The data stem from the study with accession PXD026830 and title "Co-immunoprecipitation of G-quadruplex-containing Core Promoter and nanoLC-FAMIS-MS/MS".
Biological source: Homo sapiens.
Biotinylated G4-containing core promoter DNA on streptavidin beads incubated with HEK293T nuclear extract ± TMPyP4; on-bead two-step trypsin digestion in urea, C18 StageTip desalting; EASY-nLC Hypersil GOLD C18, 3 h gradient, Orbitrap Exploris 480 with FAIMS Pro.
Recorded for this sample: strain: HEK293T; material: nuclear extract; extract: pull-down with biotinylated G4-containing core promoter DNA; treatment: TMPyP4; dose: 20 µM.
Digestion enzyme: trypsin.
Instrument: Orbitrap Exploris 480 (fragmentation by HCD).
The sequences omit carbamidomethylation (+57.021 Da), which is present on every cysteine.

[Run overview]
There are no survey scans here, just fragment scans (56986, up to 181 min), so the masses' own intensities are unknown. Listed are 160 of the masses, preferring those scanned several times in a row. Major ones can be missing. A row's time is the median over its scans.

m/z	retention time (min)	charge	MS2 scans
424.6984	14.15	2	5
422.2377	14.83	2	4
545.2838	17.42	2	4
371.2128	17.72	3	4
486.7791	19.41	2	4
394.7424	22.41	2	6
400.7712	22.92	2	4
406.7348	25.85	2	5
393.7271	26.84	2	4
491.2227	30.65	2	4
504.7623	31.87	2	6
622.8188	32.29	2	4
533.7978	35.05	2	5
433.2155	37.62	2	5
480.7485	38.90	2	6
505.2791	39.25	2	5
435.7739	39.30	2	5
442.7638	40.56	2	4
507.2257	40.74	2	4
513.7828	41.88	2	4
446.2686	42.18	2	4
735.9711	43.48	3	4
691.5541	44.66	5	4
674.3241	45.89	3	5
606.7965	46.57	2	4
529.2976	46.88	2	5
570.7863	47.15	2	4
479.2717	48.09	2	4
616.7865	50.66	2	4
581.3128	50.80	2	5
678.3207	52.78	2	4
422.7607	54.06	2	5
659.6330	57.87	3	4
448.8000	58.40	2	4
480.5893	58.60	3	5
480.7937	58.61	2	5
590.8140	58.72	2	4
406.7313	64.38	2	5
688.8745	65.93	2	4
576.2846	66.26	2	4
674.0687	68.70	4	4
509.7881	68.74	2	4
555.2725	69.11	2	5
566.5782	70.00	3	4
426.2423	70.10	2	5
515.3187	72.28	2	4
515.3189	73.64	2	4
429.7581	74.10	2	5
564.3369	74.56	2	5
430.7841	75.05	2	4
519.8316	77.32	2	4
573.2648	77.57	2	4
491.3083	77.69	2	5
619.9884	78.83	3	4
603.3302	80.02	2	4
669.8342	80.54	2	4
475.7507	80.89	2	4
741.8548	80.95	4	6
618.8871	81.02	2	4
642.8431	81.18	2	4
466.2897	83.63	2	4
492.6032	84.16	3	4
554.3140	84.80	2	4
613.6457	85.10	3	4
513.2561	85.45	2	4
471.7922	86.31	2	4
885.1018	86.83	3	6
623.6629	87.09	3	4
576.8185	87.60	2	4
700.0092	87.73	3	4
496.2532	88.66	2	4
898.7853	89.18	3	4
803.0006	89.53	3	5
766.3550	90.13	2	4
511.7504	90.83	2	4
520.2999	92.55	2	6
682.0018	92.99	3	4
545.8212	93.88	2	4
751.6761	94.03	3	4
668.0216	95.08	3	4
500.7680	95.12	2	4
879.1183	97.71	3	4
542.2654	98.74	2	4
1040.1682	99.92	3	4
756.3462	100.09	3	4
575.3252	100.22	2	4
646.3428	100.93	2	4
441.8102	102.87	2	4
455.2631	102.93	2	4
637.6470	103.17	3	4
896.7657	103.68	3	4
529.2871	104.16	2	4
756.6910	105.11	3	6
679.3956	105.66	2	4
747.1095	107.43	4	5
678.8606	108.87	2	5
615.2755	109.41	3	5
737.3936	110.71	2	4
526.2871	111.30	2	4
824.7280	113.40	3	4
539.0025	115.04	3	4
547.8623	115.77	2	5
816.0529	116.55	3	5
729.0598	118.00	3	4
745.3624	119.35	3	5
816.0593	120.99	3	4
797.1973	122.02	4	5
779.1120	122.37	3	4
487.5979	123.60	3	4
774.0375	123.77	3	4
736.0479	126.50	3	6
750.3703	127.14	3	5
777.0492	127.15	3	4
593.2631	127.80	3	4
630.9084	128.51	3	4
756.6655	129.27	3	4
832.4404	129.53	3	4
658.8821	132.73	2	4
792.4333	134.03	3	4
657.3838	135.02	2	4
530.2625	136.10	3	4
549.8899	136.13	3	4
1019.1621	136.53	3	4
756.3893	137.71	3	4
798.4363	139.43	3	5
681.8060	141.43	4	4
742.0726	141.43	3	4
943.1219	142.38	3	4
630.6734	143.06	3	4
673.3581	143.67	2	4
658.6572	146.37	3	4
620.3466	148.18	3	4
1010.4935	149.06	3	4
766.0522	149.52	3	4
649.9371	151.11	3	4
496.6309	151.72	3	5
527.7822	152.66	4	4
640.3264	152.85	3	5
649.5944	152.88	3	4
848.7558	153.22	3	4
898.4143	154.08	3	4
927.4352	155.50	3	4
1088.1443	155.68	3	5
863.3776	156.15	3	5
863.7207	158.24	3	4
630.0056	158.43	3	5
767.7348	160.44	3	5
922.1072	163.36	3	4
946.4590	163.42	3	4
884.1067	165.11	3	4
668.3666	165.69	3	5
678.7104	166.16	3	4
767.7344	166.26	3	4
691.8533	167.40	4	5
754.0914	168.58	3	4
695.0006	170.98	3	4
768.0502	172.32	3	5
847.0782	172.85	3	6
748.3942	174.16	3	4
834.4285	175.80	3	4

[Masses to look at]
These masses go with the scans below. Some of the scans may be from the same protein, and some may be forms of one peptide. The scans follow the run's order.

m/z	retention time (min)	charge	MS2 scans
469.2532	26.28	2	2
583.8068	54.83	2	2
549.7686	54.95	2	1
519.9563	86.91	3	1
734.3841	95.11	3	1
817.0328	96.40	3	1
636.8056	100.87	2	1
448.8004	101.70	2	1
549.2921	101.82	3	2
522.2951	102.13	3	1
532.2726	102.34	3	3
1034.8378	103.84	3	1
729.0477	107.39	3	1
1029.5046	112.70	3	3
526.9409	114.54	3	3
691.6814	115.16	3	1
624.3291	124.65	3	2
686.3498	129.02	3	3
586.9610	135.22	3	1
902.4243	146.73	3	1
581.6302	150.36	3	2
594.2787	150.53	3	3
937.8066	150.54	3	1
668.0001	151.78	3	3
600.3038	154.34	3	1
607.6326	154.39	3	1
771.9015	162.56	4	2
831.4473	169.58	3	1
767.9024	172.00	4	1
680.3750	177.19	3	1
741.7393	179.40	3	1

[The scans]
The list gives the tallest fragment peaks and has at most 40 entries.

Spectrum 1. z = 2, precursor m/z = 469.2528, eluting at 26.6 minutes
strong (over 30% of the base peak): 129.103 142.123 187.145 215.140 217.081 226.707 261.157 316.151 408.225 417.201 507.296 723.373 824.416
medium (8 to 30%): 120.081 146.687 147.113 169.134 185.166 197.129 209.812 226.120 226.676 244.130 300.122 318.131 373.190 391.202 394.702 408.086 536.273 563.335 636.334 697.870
Explained peaks:
147.113  y1+ +K
261.157  y2+ +N
408.225  y3+ +F
507.296  y4+ +V
636.334  y5+ +E
723.373  y6+ +S
824.416  y7+ +T
215.140  b2+ +IT
129.103  y1-H2O+
244.130  y2-NH3+
391.202  y3-NH3+
197.129  b2-H2O+
187.145  a2+
217.081  int SE
300.122  int TSE-H2O
316.151  int SEV
318.131  int TSE
417.201  int TSEV
120.081  imm F
Potential peptides:
#1 ITSEVFNK: confident, 99%
From: FACT complex subunit SPT16 (SUPT16H, Q9Y5B9)

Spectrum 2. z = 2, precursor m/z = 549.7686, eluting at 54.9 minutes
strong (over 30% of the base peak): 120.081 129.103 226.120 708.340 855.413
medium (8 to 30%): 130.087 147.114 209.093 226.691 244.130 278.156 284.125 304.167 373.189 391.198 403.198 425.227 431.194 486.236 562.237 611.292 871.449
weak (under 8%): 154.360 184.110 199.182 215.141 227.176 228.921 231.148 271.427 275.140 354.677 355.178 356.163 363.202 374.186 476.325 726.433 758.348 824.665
Explained peaks:
147.114  y1+ +K
278.156  y2+ +M
425.227  y3+ +F
611.292  y5+ +GE
708.340  y6+ +P
354.677  y6++
855.413  y7+ +F
244.130  b2+ +DK
391.198  b3+ +F
129.103  y1-H2O+
130.087  y1-NH3+
226.120  b2-H2O+
373.189  b3-H2O+
363.202  a3+
284.125  int PGE
431.194  int FPGE
562.237  int PGEFM
120.081  imm F
Potential peptides:
#1 DKFPGEFMK: confident, 99%
From: FACT complex subunit SPT16 (SUPT16H, Q9Y5B9)

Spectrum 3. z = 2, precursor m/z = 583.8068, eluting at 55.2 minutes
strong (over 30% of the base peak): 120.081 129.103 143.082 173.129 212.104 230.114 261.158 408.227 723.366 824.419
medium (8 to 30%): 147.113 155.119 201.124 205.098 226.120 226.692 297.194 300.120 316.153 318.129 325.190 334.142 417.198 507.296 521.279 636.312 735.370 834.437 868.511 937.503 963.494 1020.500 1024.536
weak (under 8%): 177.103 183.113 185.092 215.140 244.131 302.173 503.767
Against scan 1, the neutral mass is about 229.11 Da heavier. The peaks in common include that scan's y1+, y2+, y3+, y4+, y6+ and y7+.
Explained peaks:
147.113  y1+ +K
261.158  y2+ +N
408.227  y3+ +F
507.296  y4+ +V
723.366  y6+ +SE
824.419  y7+ +T
937.503  y8+ +I
1024.536  y9+ +S
143.082  b2+ +AA
230.114  b3+ +S
1020.500  b10+
129.103  y1-H2O+
244.131  y2-NH3+
503.767  y9-H2O++
212.104  b3-H2O+
325.190  b4-H2O+
173.129  int SI-CO
183.113  int SI-H2O
201.124  int SI
215.140  int IT
300.120  int TSE-H2O
302.173  int SIT
316.153  int SEV
318.129  int TSE
417.198  int TSEV
120.081  imm F
Potential peptides:
#1 AASITSEVFNK: confident, 99%
From: FACT complex subunit SPT16 (SUPT16H, Q9Y5B9)

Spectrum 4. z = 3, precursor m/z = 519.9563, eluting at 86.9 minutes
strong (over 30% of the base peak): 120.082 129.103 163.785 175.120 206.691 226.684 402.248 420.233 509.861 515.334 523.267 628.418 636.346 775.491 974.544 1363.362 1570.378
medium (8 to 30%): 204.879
Explained peaks:
175.120  y1+ +R
402.248  y3+ +VQ
515.334  y4+ +L
628.418  y5+ +L
775.491  y6+ +F
523.267  b5+
636.346  b6+ +I
120.082  imm F
Potential peptides:
#1 RPPGDIM[Oxidation]FLLVQR: confident, 99%
From: Ubiquitin carboxyl-terminal hydrolase 39 (USP39, Q53GS9)

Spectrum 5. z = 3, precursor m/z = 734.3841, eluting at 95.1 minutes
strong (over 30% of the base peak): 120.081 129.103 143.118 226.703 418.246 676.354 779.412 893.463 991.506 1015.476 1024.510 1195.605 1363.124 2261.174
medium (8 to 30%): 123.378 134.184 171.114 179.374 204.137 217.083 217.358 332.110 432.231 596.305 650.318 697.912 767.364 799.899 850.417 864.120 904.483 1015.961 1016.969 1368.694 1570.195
Explained peaks:
204.137  y2+ +GK
676.354  y6+
904.483  y8+ +DL
991.506  y9+ +S
1195.605  y11+ +GF
432.231  b4+
779.412  b7+ +FSI
893.463  b8+ +N
129.103  y1-H2O+
120.081  imm F
Potential peptides:
#1 KGM[Oxidation]VFSINLGFSDLTNKEGK: probable, 90%
From: FACT complex subunit SPT16 (SUPT16H, Q9Y5B9)

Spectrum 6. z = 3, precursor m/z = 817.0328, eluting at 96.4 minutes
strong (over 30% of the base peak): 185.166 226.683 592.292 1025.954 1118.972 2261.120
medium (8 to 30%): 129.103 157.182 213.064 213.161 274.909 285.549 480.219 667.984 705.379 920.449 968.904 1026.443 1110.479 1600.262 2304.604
Explained peaks:
592.292  y5+
705.379  y6+ +I
920.449  y8+ +SQ
968.904  y16++
1025.954  y17++ +N
1118.972  y19++ +GE
213.161  b2+ +VL
185.166  a2+
Potential peptides:
#1 VLGENYTLEDEEDSQICTVGR, carrying a sodium ion in place of a proton (+21.982 Da) at an undetermined site: possible, 40%
From: 116 kDa U5 small nuclear ribonucleoprotein component (EFTUD2, Q15029), if the peptide is right

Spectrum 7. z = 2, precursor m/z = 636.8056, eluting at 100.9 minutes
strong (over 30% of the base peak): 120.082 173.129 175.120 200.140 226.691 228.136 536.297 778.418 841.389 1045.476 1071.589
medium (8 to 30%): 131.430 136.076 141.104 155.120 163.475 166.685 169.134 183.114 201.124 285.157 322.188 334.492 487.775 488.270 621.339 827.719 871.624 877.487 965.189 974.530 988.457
Explained peaks:
175.120  y1+ +R
322.188  y2+ +F
621.339  y5+ +GIE
841.389  y7+ +GM[Dioxidation]
988.457  y8+ +F
1045.476  y9+ +G
228.136  b2+ +NL
285.157  b3+ +G
200.140  a2+
120.082  imm F
Potential peptides:
#1 NLGFGM[Dioxidation]GIEFR: probable, 90%
From: FACT complex subunit SPT16 (SUPT16H, Q9Y5B9)

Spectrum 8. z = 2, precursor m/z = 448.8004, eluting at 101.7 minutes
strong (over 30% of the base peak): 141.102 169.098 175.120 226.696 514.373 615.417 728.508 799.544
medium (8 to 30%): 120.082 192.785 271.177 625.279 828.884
Explained peaks:
175.120  y1+ +R
514.373  y4+ +LLI
615.417  y5+ +T
728.508  y6+ +I
799.544  y7+ +A
169.098  b2+ +PA
271.177  y2-NH3+
141.102  a2+
Potential peptides:
#1 PAITLLIR: confident, 99%
From: FACT complex subunit SPT16 (SUPT16H, Q9Y5B9)

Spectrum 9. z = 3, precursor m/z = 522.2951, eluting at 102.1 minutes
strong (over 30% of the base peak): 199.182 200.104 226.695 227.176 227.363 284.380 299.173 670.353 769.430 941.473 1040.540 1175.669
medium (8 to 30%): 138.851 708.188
Explained peaks:
670.353  y6+
769.430  y7+ +V
941.473  y9+ +GD
1040.540  y10+ +V
227.176  b2+ +IL
199.182  a2+
200.104  int AQ
299.173  int AQV
Potential peptides:
#1 ILAQVVGDVDT[Dehydrated]SLPR: unlikely, 15%
#2 ILAQVVGDVDTS[Dehydrated]LPR: unlikely, 15%
#3 ILAQVVGDVD[Dehydrated]TSLPR: unlikely, 10%
From: 116 kDa U5 small nuclear ribonucleoprotein component (EFTUD2, Q15029), if the peptide is right

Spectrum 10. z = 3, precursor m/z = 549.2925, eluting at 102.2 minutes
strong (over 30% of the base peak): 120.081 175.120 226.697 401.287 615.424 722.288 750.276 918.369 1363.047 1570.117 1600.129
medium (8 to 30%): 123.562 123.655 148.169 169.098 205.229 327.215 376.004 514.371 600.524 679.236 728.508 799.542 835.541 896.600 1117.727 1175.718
Against scan 8, the neutral mass is about 749.27 Da heavier. The peaks in common include that scan's y1+, y4+, y5+, y6+ and y7+. Moved by the same mass: scan 8's b2+ to 918.369 (b10+ here).
Explained peaks:
175.120  y1+ +R
401.287  y3+ +LI
514.371  y4+ +L
615.424  y5+ +T
728.508  y6+ +I
799.542  y7+ +A
896.600  y8+ +P
679.236  b7+
750.276  b8+ +A
918.369  b10+ +PA
722.288  a8+
169.098  int AP
Potential peptides:
#1 GNENANGAPAITLLIR with a sodium ion in place of a proton (+21.982 Da) (unlocalised): probable, 90%
From: FACT complex subunit SPT16 (SUPT16H, Q9Y5B9)

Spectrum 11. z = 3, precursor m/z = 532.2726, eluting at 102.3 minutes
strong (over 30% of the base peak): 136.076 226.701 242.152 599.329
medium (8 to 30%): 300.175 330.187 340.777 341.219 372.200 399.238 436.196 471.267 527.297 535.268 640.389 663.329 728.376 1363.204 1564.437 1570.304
Explained peaks:
436.196  y3+ +NM[Oxidation]R
535.268  y4+ +V
663.329  y5+ +Q
242.152  b2+ +IQ
341.219  b3+ +V
527.297  b4+ +W
640.389  b5+ +L
372.200  y3-CH4SO+
471.267  y4-CH4SO+
599.329  y5-CH4SO+
728.376  y6-CH4SO+
300.175  int WL
136.076  imm Y
Potential peptides:
#1 IQVWLYEQVNM[Oxidation]R: confident, 99%
From: Small nuclear ribonucleoprotein E (SNRPE, P62304)

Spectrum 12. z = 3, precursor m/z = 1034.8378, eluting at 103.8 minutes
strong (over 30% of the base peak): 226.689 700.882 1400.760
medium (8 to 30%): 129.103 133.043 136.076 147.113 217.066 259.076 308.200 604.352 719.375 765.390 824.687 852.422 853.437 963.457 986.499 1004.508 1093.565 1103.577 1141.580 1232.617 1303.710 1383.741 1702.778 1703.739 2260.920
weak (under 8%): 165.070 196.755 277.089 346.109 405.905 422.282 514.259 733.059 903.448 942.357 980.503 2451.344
Explained peaks:
147.113  y1+ +K
765.390  y7+
852.422  y8+ +S
1093.565  y10+ +IQ
1303.710  y12+ +PI
1400.760  y13+ +P
700.882  y13++
604.352  b6+
719.375  b7+ +D
1004.508  b10+ +PST
1103.577  b11+ +V
1232.617  b12+ +E
129.103  y1-H2O+
963.457  y9-NH3+
1383.741  y13-NH3+
986.499  b10-H2O+
308.200  int PPI
133.043  imm C(cam)
136.076  imm Y
Potential peptides:
#1 KYLAGADPSTVEM[Oxidation]CYPPIIQSGGNYNLK: probable, 90%
From: FACT complex subunit SPT16 (SUPT16H, Q9Y5B9)

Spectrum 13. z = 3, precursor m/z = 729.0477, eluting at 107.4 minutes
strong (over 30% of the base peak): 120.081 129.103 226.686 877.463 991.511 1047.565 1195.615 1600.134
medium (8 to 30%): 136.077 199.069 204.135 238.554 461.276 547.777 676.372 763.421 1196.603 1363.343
Against scan 5, the neutral mass is about 16.01 Da lighter. Shared peaks include scan 5's y2+, y9+ and y11+. Moved by the same mass: scan 5's b8+ to 877.463.
Explained peaks:
204.135  y2+ +GK
461.276  y4+ +KE
676.372  y6+ +TN
991.511  y9+ +SDL
1195.615  y11+ +GF
763.421  b7+
877.463  b8+ +N
1047.565  b10+ +LG
129.103  y1-H2O+
120.081  imm F
Potential peptides:
#1 KGMVFSINLGFSDLTNKEGK: probable, 90%
From: FACT complex subunit SPT16 (SUPT16H, Q9Y5B9)

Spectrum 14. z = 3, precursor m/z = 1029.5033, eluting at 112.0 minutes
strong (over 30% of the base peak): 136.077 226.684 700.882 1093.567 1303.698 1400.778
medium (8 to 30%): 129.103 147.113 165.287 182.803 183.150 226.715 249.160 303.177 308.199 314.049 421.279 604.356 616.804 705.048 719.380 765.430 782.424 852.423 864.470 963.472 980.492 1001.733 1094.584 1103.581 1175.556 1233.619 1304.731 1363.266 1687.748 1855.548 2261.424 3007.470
Compared with scan 12, this peptide measures about 16.00 Da lighter. Recurring here: scan 12's b7+, b11+, y1+, y8+, y10+, y12+, y13+ and y13++.
Explained peaks:
147.113  y1+ +K
852.423  y8+
980.492  y9+ +Q
1093.567  y10+ +I
1303.698  y12+ +PI
1400.778  y13+ +P
700.882  y13++
782.424  y14++ +Y
604.356  b6+
719.380  b7+ +D
1103.581  b11+
616.804  b12++ +E
129.103  y1-H2O+
963.472  y9-NH3+
1175.556  y21-H2O++
308.199  int PPI
136.077  imm Y
Potential peptides:
#1 KYLAGADPSTVEMCYPPIIQSGGNYNLK: probable, 90%
From: FACT complex subunit SPT16 (SUPT16H, Q9Y5B9)

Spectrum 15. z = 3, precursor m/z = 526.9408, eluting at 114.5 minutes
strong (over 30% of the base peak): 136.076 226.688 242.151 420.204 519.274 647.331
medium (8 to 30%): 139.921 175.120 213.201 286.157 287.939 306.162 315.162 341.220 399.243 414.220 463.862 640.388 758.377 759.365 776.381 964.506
Relative to scan 11, this peptide measures about 16.00 Da lighter. Shared peaks include that scan's b2+, b3+ and b5+. Moved by the same mass: that scan's y3+ to 420.204, y4+ to 519.274, y5+ to 647.331.
Explained peaks:
175.120  y1+ +R
306.162  y2+ +M
420.204  y3+ +N
519.274  y4+ +V
647.331  y5+ +Q
776.381  y6+ +E
242.151  b2+ +IQ
341.220  b3+ +V
640.388  b5+ +WL
758.377  y6-H2O+
286.157  int VW
399.243  int VWL
136.076  imm Y
Potential peptides:
#1 IQVWLYEQVNMR: confident, 99%
From: Small nuclear ribonucleoprotein E (SNRPE, P62304)

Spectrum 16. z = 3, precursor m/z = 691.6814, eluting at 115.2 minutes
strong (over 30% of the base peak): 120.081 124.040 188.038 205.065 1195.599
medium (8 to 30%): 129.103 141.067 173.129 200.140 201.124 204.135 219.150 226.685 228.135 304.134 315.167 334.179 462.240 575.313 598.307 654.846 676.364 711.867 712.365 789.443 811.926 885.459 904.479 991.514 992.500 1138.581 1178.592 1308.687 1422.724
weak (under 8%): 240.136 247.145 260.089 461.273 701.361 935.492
Against scan 5, the neutral mass is about 128.11 Da lighter. Recurring here: scan 5's y2+, y6+, y8+, y9+ and y11+.
Explained peaks:
204.135  y2+ +GK
461.273  y4+ +KE
575.313  y5+ +N
676.364  y6+ +T
789.443  y7+ +L
904.479  y8+ +D
991.514  y9+ +S
1138.581  y10+ +F
1195.599  y11+ +G
598.307  y11++
1308.687  y12+ +L
654.846  y12++
1422.724  y13+ +N
711.867  y13++
811.926  y15++ +SI
885.459  y16++ +F
205.065  b2+ +GM[Oxidation]
304.134  b3+ +V
129.103  y1-H2O+
315.167  y3-H2O+
141.067  b2-CH4SO+
240.136  b3-CH4SO+
701.361  b7-CH4SO+
173.129  int SI-CO
200.140  int IN-CO
201.124  int SI
219.150  int VF-CO
228.135  int IN
247.145  int VF
334.179  int VFS
462.240  int FSIN
120.081  imm F
712.365  y13++ M+1
Potential peptides:
#1 GM[Oxidation]VFSINLGFSDLTNKEGK: confident, 99%
From: FACT complex subunit SPT16 (SUPT16H, Q9Y5B9)

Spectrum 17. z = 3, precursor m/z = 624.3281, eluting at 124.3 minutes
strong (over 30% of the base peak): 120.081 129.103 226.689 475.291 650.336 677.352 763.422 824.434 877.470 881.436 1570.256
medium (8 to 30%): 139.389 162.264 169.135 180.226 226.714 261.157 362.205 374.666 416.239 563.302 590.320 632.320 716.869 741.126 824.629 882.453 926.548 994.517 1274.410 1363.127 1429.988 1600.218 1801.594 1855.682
Relative to scan 13, the neutral mass is about 314.16 Da lighter. The peaks in common include that scan's b7+ and b8+. Moved by the same mass: scan 13's y6+ to 362.205 (y3+ here), y9+ to 677.352 (y6+ here), y11+ to 881.436 (y8+ here).
Explained peaks:
261.157  y2+ +NK
362.205  y3+ +T
475.291  y4+ +L
590.320  y5+ +D
677.352  y6+ +S
881.436  y8+ +GF
994.517  y9+ +L
416.239  b4+
563.302  b5+ +F
650.336  b6+ +S
763.422  b7+ +I
877.470  b8+ +N
129.103  y1-H2O+
632.320  b6-H2O+
120.081  imm F
Potential peptides:
#1 KGMVFSINLGFSDLTNK: confident, 99%
From: FACT complex subunit SPT16 (SUPT16H, Q9Y5B9)

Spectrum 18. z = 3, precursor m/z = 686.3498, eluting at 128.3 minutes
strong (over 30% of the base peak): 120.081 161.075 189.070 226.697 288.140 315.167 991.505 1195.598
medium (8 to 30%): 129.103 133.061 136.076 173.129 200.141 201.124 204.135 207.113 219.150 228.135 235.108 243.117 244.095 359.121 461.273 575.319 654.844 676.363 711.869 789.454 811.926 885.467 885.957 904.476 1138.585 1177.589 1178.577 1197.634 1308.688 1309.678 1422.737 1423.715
Against scan 16, this peptide measures about 15.99 Da lighter. The peaks in common include scan 16's y10+, y11+, y12+, y12++, y13+, y13++, y15++ and y16++. Moved by the same mass: that scan's b2+ to 189.070, b3+ to 288.140.
Explained peaks:
204.135  y2+ +GK
461.273  y4+ +KE
575.319  y5+ +N
676.363  y6+ +T
789.454  y7+ +L
904.476  y8+ +D
991.505  y9+ +S
1138.585  y10+ +F
1195.598  y11+ +G
1308.688  y12+ +L
654.844  y12++
1422.737  y13+ +N
711.869  y13++
811.926  y15++ +SI
885.467  y16++ +F
189.070  b2+ +GM
288.140  b3+ +V
129.103  y1-H2O+
315.167  y3-H2O+
1177.589  y11-H2O+
1178.577  y11-NH3+
161.075  a2+
173.129  int SI-CO
200.141  int IN-CO
201.124  int SI
207.113  int FS-CO
228.135  int IN
235.108  int FS
120.081  imm F
Potential peptides:
#1 GMVFSINLGFSDLTNKEGK: confident, 99%
From: FACT complex subunit SPT16 (SUPT16H, Q9Y5B9)

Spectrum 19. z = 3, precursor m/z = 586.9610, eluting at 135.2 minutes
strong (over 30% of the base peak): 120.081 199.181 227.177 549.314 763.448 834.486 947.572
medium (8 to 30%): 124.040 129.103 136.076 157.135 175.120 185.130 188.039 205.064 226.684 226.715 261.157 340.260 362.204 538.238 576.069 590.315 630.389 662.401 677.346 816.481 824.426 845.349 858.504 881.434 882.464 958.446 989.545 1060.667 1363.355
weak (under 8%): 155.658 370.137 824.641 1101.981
Against scan 16, the neutral mass is about 314.16 Da lighter. Shared peaks include scan 16's b2+. Shifted by that mass: scan 16's y5+ to 261.157 (y2+ here), y6+ to 362.204 (y3+ here), y8+ to 590.315 (y5+ here), y9+ to 677.346 (y6+ here), y10+ to 824.426 (y7+ here).
Explained peaks:
261.157  y2+ +NK
362.204  y3+ +T
590.315  y5+ +DL
677.346  y6+ +S
824.426  y7+ +F
881.434  y8+ +G
205.064  b2+ +GM[Oxidation]
538.238  b5+ +VFS
129.103  y1-H2O+
120.081  imm F
Potential peptides:
#1 GM[Oxidation]VFSINLGFSDLTNK: confident, 99%
From: FACT complex subunit SPT16 (SUPT16H, Q9Y5B9)
Likely interfering peptide: LLIATIFLNR/2 at m/z 587.37, with y1+ 175.120, b2+ 227.177, b3+ 340.260, y4+ 549.314, y5+ 662.401, y6+ 763.448, y7+ 834.486, y8+ 947.572

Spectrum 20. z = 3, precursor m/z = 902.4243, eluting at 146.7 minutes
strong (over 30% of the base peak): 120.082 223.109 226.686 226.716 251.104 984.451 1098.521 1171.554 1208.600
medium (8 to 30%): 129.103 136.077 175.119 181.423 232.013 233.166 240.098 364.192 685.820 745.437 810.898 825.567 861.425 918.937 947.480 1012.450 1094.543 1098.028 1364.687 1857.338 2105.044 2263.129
Explained peaks: none
Potential peptides: no peptide assigned

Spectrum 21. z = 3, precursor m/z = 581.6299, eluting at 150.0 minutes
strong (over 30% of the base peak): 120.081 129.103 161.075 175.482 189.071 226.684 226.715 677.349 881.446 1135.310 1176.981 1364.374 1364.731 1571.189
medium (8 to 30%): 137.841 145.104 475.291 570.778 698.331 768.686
Compared with scan 19, this peptide measures about 15.99 Da lighter. Shared peaks include that scan's y6+ and y8+. Moved by the same mass: scan 19's b2+ to 189.071.
Explained peaks:
475.291  y4+
677.349  y6+ +SD
881.446  y8+ +GF
189.071  b2+ +GM
129.103  y1-H2O+
161.075  a2+
120.081  imm F
Potential peptides:
#1 GMVFSINLGFSDLTNK: probable, 90%
From: FACT complex subunit SPT16 (SUPT16H, Q9Y5B9)

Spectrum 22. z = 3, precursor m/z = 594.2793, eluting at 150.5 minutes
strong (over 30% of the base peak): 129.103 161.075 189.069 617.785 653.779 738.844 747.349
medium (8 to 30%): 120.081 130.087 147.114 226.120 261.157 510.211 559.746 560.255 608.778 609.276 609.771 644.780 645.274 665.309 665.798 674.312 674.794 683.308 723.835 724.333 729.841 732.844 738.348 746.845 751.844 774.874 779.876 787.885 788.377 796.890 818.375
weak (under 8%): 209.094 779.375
Explained peaks:
147.114  y1+ +K
261.157  y2+ +N
747.349  y13++
796.890  y14++ +V
189.069  b2+ +GM
129.103  y1-H2O+
130.087  y1-NH3+
665.309  y12-NH3++
738.348  y13-H2O++
738.844  y13-NH3++
787.885  y14-H2O++
788.377  y14-NH3++
161.075  a2+
120.081  imm F
Potential peptides:
#1 GMVFSINLGFSDLTNK, carrying a calcium ion in place of two protons (+37.947 Da) at an undetermined site: unlikely, 35%
From: FACT complex subunit SPT16 (SUPT16H, Q9Y5B9), if the peptide is right

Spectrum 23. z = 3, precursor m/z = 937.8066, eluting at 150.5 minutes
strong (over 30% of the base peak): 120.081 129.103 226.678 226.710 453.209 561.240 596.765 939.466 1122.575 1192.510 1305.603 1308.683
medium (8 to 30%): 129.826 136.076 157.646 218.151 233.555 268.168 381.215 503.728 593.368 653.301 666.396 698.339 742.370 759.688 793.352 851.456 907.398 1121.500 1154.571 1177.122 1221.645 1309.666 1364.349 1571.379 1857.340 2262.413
Explained peaks:
218.151  y2+ +AK
381.215  y3+ +Y
593.368  y5+ +IV
851.456  y7+ +EE
1122.575  y10+ +GVD
1221.645  y11+ +V
1308.683  y12+ +S
793.352  b7+
907.398  b8+ +N
503.728  b9++ +V
1121.500  b10+ +D
561.240  b10++
1192.510  b11+ +A
596.765  b11++
1305.603  b12+ +I
653.301  b12++
129.103  y1-H2O+
136.076  imm Y
Potential peptides:
#1 KGEDEYANVDAIVVSVGVDEEIVYAK: probable, 90%
From: FACT complex subunit SPT16 (SUPT16H, Q9Y5B9)

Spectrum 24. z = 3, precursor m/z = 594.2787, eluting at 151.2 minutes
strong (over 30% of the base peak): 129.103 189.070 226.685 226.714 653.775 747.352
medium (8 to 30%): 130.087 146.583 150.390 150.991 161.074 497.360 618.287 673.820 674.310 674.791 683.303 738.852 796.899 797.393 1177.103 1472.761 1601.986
Explained peaks:
673.820  y12++
747.352  y13++ +F
796.899  y14++ +V
189.070  b2+ +GM
129.103  y1-H2O+
130.087  y1-NH3+
738.852  y13-NH3++
161.074  a2+
797.393  y14++ M+1
Potential peptides:
#1 GMVFSINLGFSDLTNK plus a calcium ion in place of two protons (+37.947 Da), site not determined: possible, 40%
From: FACT complex subunit SPT16 (SUPT16H, Q9Y5B9), if the peptide is right

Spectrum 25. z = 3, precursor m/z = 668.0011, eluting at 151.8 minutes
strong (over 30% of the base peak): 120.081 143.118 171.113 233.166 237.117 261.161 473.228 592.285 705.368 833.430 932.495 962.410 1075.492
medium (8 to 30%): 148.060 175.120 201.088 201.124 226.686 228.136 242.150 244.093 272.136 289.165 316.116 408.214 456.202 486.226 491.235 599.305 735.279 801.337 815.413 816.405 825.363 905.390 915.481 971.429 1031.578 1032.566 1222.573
Explained peaks:
175.120  y1+ +R
289.165  y2+ +N
491.235  y3+ +W[Oxidation]
592.285  y4+ +T
705.368  y5+ +I
833.430  y6+ +Q
932.495  y7+ +V
1031.578  y8+ +V
816.405  y13++
171.113  b2+ +GL
242.150  b3+ +A
486.226  b5+ +ED
599.305  b6+ +I
971.429  b9+ +ENE
272.136  y2-NH3+
473.228  y3-H2O+
815.413  y6-H2O+
408.214  y6-H2O++
915.481  y7-NH3+
825.363  b8-NH3+
143.118  a2+
201.088  int AE
228.136  int VQ
244.093  int EN
316.116  int AED
Potential peptides:
#1 GLAEDIENEVVQITW[Oxidation]NR: probable, 90%
From: 116 kDa U5 small nuclear ribonucleoprotein component (EFTUD2, Q15029)

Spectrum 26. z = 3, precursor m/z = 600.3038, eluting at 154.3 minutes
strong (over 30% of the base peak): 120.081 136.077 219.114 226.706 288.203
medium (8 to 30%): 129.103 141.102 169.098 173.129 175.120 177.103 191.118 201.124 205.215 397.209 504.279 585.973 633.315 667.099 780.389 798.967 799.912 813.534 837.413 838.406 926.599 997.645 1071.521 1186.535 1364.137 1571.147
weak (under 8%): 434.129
Explained peaks:
175.120  y1+ +R
288.203  y2+ +L
504.279  y4+ +TD
780.389  y6+ +FE
837.413  y7+ +G
1071.521  y9+ +SF
1186.535  y10+ +D
219.114  b2+ +AF
191.118  a2+
141.102  int PA-CO
169.098  int PA
397.209  int PAID
120.081  imm F
Potential peptides:
#1 AFIPAIDSFGFETDLR: confident, 99%
From: 116 kDa U5 small nuclear ribonucleoprotein component (EFTUD2, Q15029)

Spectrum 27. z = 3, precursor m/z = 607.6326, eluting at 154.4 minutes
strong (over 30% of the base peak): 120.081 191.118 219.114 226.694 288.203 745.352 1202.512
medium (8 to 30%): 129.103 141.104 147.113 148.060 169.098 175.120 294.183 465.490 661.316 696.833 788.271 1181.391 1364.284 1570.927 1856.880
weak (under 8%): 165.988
Explained peaks:
175.120  y1+ +R
288.203  y2+ +L
661.316  y11++
696.833  y12++ +A
745.352  y13++ +P
219.114  b2+ +AF
191.118  a2+
141.104  int PA-CO
169.098  int PA
120.081  imm F
Potential peptides:
#1 AFIPAIDSFGFETDLR with a sodium ion in place of a proton (+21.982 Da) (unlocalised): possible, 40%
From: 116 kDa U5 small nuclear ribonucleoprotein component (EFTUD2, Q15029), if the peptide is right

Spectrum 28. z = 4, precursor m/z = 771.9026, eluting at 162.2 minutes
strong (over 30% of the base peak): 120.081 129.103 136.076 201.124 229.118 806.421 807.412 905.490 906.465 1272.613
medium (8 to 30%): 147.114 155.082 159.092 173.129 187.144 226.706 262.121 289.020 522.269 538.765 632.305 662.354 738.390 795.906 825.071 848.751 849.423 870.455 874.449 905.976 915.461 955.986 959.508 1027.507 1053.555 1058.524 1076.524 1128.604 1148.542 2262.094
Explained peaks:
147.114  y1+ +K
738.390  y13++
870.455  y15++ +YT
905.976  y16++ +A
1076.524  b10+
538.765  b10++
129.103  y1-H2O+
1058.524  b10-H2O+
120.081  imm F
136.076  imm Y
Potential peptides:
#1 EGFDKIDISAVVAYTIAVKEDGELNLM[Oxidation]K: possible, 60%
From: FACT complex subunit SPT16 (SUPT16H, Q9Y5B9), if the peptide is right

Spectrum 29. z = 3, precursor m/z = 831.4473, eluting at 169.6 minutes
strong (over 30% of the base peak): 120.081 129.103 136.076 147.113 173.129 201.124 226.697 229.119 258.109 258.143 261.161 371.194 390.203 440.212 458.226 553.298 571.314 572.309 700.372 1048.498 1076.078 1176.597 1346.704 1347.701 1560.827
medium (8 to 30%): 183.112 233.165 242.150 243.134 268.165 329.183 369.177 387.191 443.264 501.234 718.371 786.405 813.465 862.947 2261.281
Explained peaks:
147.113  y1+ +K
1048.498  y9+
1176.597  y10+ +K
1346.704  y12+ +AV
1560.827  y14+ +TI
1076.078  y20++
229.119  b2+ +ID
129.103  y1-H2O+
201.124  a2+
387.191  int DISA
136.076  imm Y
1347.701  y12+ M+1
Potential peptides:
#1 IDISAVVAYTIAVKEDGELNLMK: probable, 90%
From: FACT complex subunit SPT16 (SUPT16H, Q9Y5B9)

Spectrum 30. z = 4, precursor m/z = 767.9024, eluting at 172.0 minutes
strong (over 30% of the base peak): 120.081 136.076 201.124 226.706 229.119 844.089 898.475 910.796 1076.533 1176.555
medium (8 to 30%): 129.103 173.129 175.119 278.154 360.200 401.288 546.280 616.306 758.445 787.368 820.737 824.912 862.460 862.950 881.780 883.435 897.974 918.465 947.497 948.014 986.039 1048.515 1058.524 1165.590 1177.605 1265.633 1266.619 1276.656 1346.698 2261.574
Explained peaks:
278.154  y2+ +MK
1048.515  y9+
1346.698  y12+ +AVK
862.460  y15++ +YTI
897.974  y16++ +A
947.497  y17++ +V
918.465  b8+
1076.533  b10+ +SA
129.103  y1-H2O+
787.368  b7-H2O+
1058.524  b10-H2O+
120.081  imm F
136.076  imm Y
898.475  y16++ M+1
Potential peptides:
#1 EGFDKIDISAVVAYTIAVKEDGELNLMK: probable, 90%
From: FACT complex subunit SPT16 (SUPT16H, Q9Y5B9)

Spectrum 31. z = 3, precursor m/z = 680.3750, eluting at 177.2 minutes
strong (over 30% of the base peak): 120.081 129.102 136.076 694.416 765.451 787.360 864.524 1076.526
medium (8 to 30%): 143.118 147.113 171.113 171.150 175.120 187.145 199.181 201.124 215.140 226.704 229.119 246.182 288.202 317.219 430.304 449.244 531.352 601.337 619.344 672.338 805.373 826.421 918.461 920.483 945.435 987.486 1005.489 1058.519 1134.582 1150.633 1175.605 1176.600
Against scan 30, the neutral mass is about 1029.48 Da lighter. The peaks in common include scan 30's b8+ and b10+. Moved by the same mass: that scan's y12+ to 317.219 (y3+ here).
Explained peaks:
147.113  y1+ +K
246.182  y2+ +V
317.219  y3+ +A
430.304  y4+ +I
531.352  y5+ +T
694.416  y6+ +Y
765.451  y7+ +A
864.524  y8+ +V
805.373  b7+
918.461  b8+ +I
1005.489  b9+ +S
1076.526  b10+ +A
1175.605  b11+ +V
129.102  y1-H2O+
672.338  b6-H2O+
787.360  b7-H2O+
987.486  b9-H2O+
1058.519  b10-H2O+
143.118  int AV-CO
171.113  int AV
187.145  int TI-CO
201.124  int IS
215.140  int TI
229.119  int ID
449.244  int AYTI
120.081  imm F
136.076  imm Y
1176.600  b11+ M+1
Potential peptides:
#1 EGFDKIDISAVVAYTIAVK: confident, 99%
From: FACT complex subunit SPT16 (SUPT16H, Q9Y5B9)

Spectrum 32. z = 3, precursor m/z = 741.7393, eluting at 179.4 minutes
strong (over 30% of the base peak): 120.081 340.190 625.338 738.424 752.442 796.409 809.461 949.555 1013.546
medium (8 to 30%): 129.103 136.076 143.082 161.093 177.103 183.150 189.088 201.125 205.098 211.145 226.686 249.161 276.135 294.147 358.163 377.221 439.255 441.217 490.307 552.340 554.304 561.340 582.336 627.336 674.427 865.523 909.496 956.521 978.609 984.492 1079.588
Explained peaks:
294.147  y2+ +M[Oxidation]K
441.217  y3+ +F
554.304  y4+ +L
625.338  y5+ +A
738.424  y6+ +L
809.461  y7+ +A
956.521  y8+ +F
1013.546  y9+ +G
189.088  b2+ +ST
627.336  b6+
984.492  b9+ +LED
129.103  y1-H2O+
377.221  y3-CH4SO+
561.340  y5-CH4SO+
674.427  y6-CH4SO+
949.555  y9-CH4SO+
161.093  a2+
177.103  int GF-CO
183.150  int PL-CO
205.098  int GF
211.145  int PL
276.135  int GFA
340.190  int PLE
358.163  int LED
439.255  int PLEV
552.340  int PLEVL
120.081  imm F
Potential peptides:
#1 STPLEVLEDIIGFALALFM[Oxidation]K: confident, 99%
From: Superkiller complex protein 3 (SKIC3, Q6PGP7)
Likely interfering peptide: IYFLNQLGDLALSAAQSALLLGIGLQHK/4 at m/z 742.67, with y5+ 582.336, y7+ 752.442, y8+ 865.523, y9+ 978.609

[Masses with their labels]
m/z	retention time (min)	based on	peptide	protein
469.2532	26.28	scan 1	ITSEVFNK	SUPT16H
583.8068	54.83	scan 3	AASITSEVFNK	SUPT16H
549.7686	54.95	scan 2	DKFPGEFMK	SUPT16H
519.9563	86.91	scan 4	RPPGDIM[Oxidation]FLLVQR	USP39
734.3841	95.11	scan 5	KGM[Oxidation]VFSINLGFSDLTNKEGK	SUPT16H
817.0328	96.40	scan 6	VLGENYTLEDEEDSQICTVGR, carrying a sodium ion in place of a proton (+21.982 Da) at an undetermined site (only a guess)	EFTUD2, if the peptide is right
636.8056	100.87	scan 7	NLGFGM[Dioxidation]GIEFR	SUPT16H
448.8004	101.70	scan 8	PAITLLIR	SUPT16H
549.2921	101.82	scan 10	GNENANGAPAITLLIR and a sodium ion in place of a proton (+21.982 Da), position not fixed by the fragments	SUPT16H
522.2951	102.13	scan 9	ILAQVVGDVDT[Dehydrated]SLPR (only a guess)	EFTUD2, if the peptide is right
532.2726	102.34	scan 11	IQVWLYEQVNM[Oxidation]R	SNRPE
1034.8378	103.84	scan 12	KYLAGADPSTVEM[Oxidation]CYPPIIQSGGNYNLK	SUPT16H
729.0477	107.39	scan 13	KGMVFSINLGFSDLTNKEGK	SUPT16H
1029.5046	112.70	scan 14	KYLAGADPSTVEMCYPPIIQSGGNYNLK	SUPT16H
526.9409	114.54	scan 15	IQVWLYEQVNMR	SNRPE
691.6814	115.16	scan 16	GM[Oxidation]VFSINLGFSDLTNKEGK	SUPT16H
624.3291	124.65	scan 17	KGMVFSINLGFSDLTNK	SUPT16H
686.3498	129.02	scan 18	GMVFSINLGFSDLTNKEGK	SUPT16H
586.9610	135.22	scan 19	GM[Oxidation]VFSINLGFSDLTNK	SUPT16H
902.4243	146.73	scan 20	no label	-
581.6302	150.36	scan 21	GMVFSINLGFSDLTNK	SUPT16H
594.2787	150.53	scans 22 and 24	GMVFSINLGFSDLTNK, carrying a calcium ion in place of two protons (+37.947 Da) at an undetermined site (only a guess)	SUPT16H, if the peptide is right
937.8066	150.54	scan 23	KGEDEYANVDAIVVSVGVDEEIVYAK	SUPT16H
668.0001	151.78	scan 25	GLAEDIENEVVQITW[Oxidation]NR	EFTUD2
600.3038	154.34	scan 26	AFIPAIDSFGFETDLR	EFTUD2
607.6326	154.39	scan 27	AFIPAIDSFGFETDLR plus a sodium ion in place of a proton (+21.982 Da), site not determined (only a guess)	EFTUD2, if the peptide is right
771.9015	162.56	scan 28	EGFDKIDISAVVAYTIAVKEDGELNLM[Oxidation]K (uncertain)	SUPT16H, if the peptide is right
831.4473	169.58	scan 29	IDISAVVAYTIAVKEDGELNLMK	SUPT16H
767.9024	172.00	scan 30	EGFDKIDISAVVAYTIAVKEDGELNLMK	SUPT16H
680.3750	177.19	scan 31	EGFDKIDISAVVAYTIAVK	SUPT16H
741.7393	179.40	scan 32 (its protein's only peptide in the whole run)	STPLEVLEDIIGFALALFM[Oxidation]K	SKIC3 (rests on one peptide)

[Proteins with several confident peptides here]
- Scans 1, 2, 3, 5, 7, 8, 10, 12, 13, 14, 16, 17, 18, 19, 21, 23, 29, 30 and 31: 15 peptides of FACT complex subunit SPT16 (SUPT16H, Q9Y5B9). These scans cover residues 23-48, 93-108, 140-148, 157-184, 186-196, 229-256, 347-357 and 373-392 of its 1047 residues. Scans 22, 24 and 28 may belong here too.
- Scans 25 and 26: 2 peptides of 116 kDa U5 small nuclear ribonucleoprotein component (EFTUD2, Q15029). These scans cover residues 695-711 and 873-888 of its 972 residues. Scans 6, 9 and 27 may belong here too.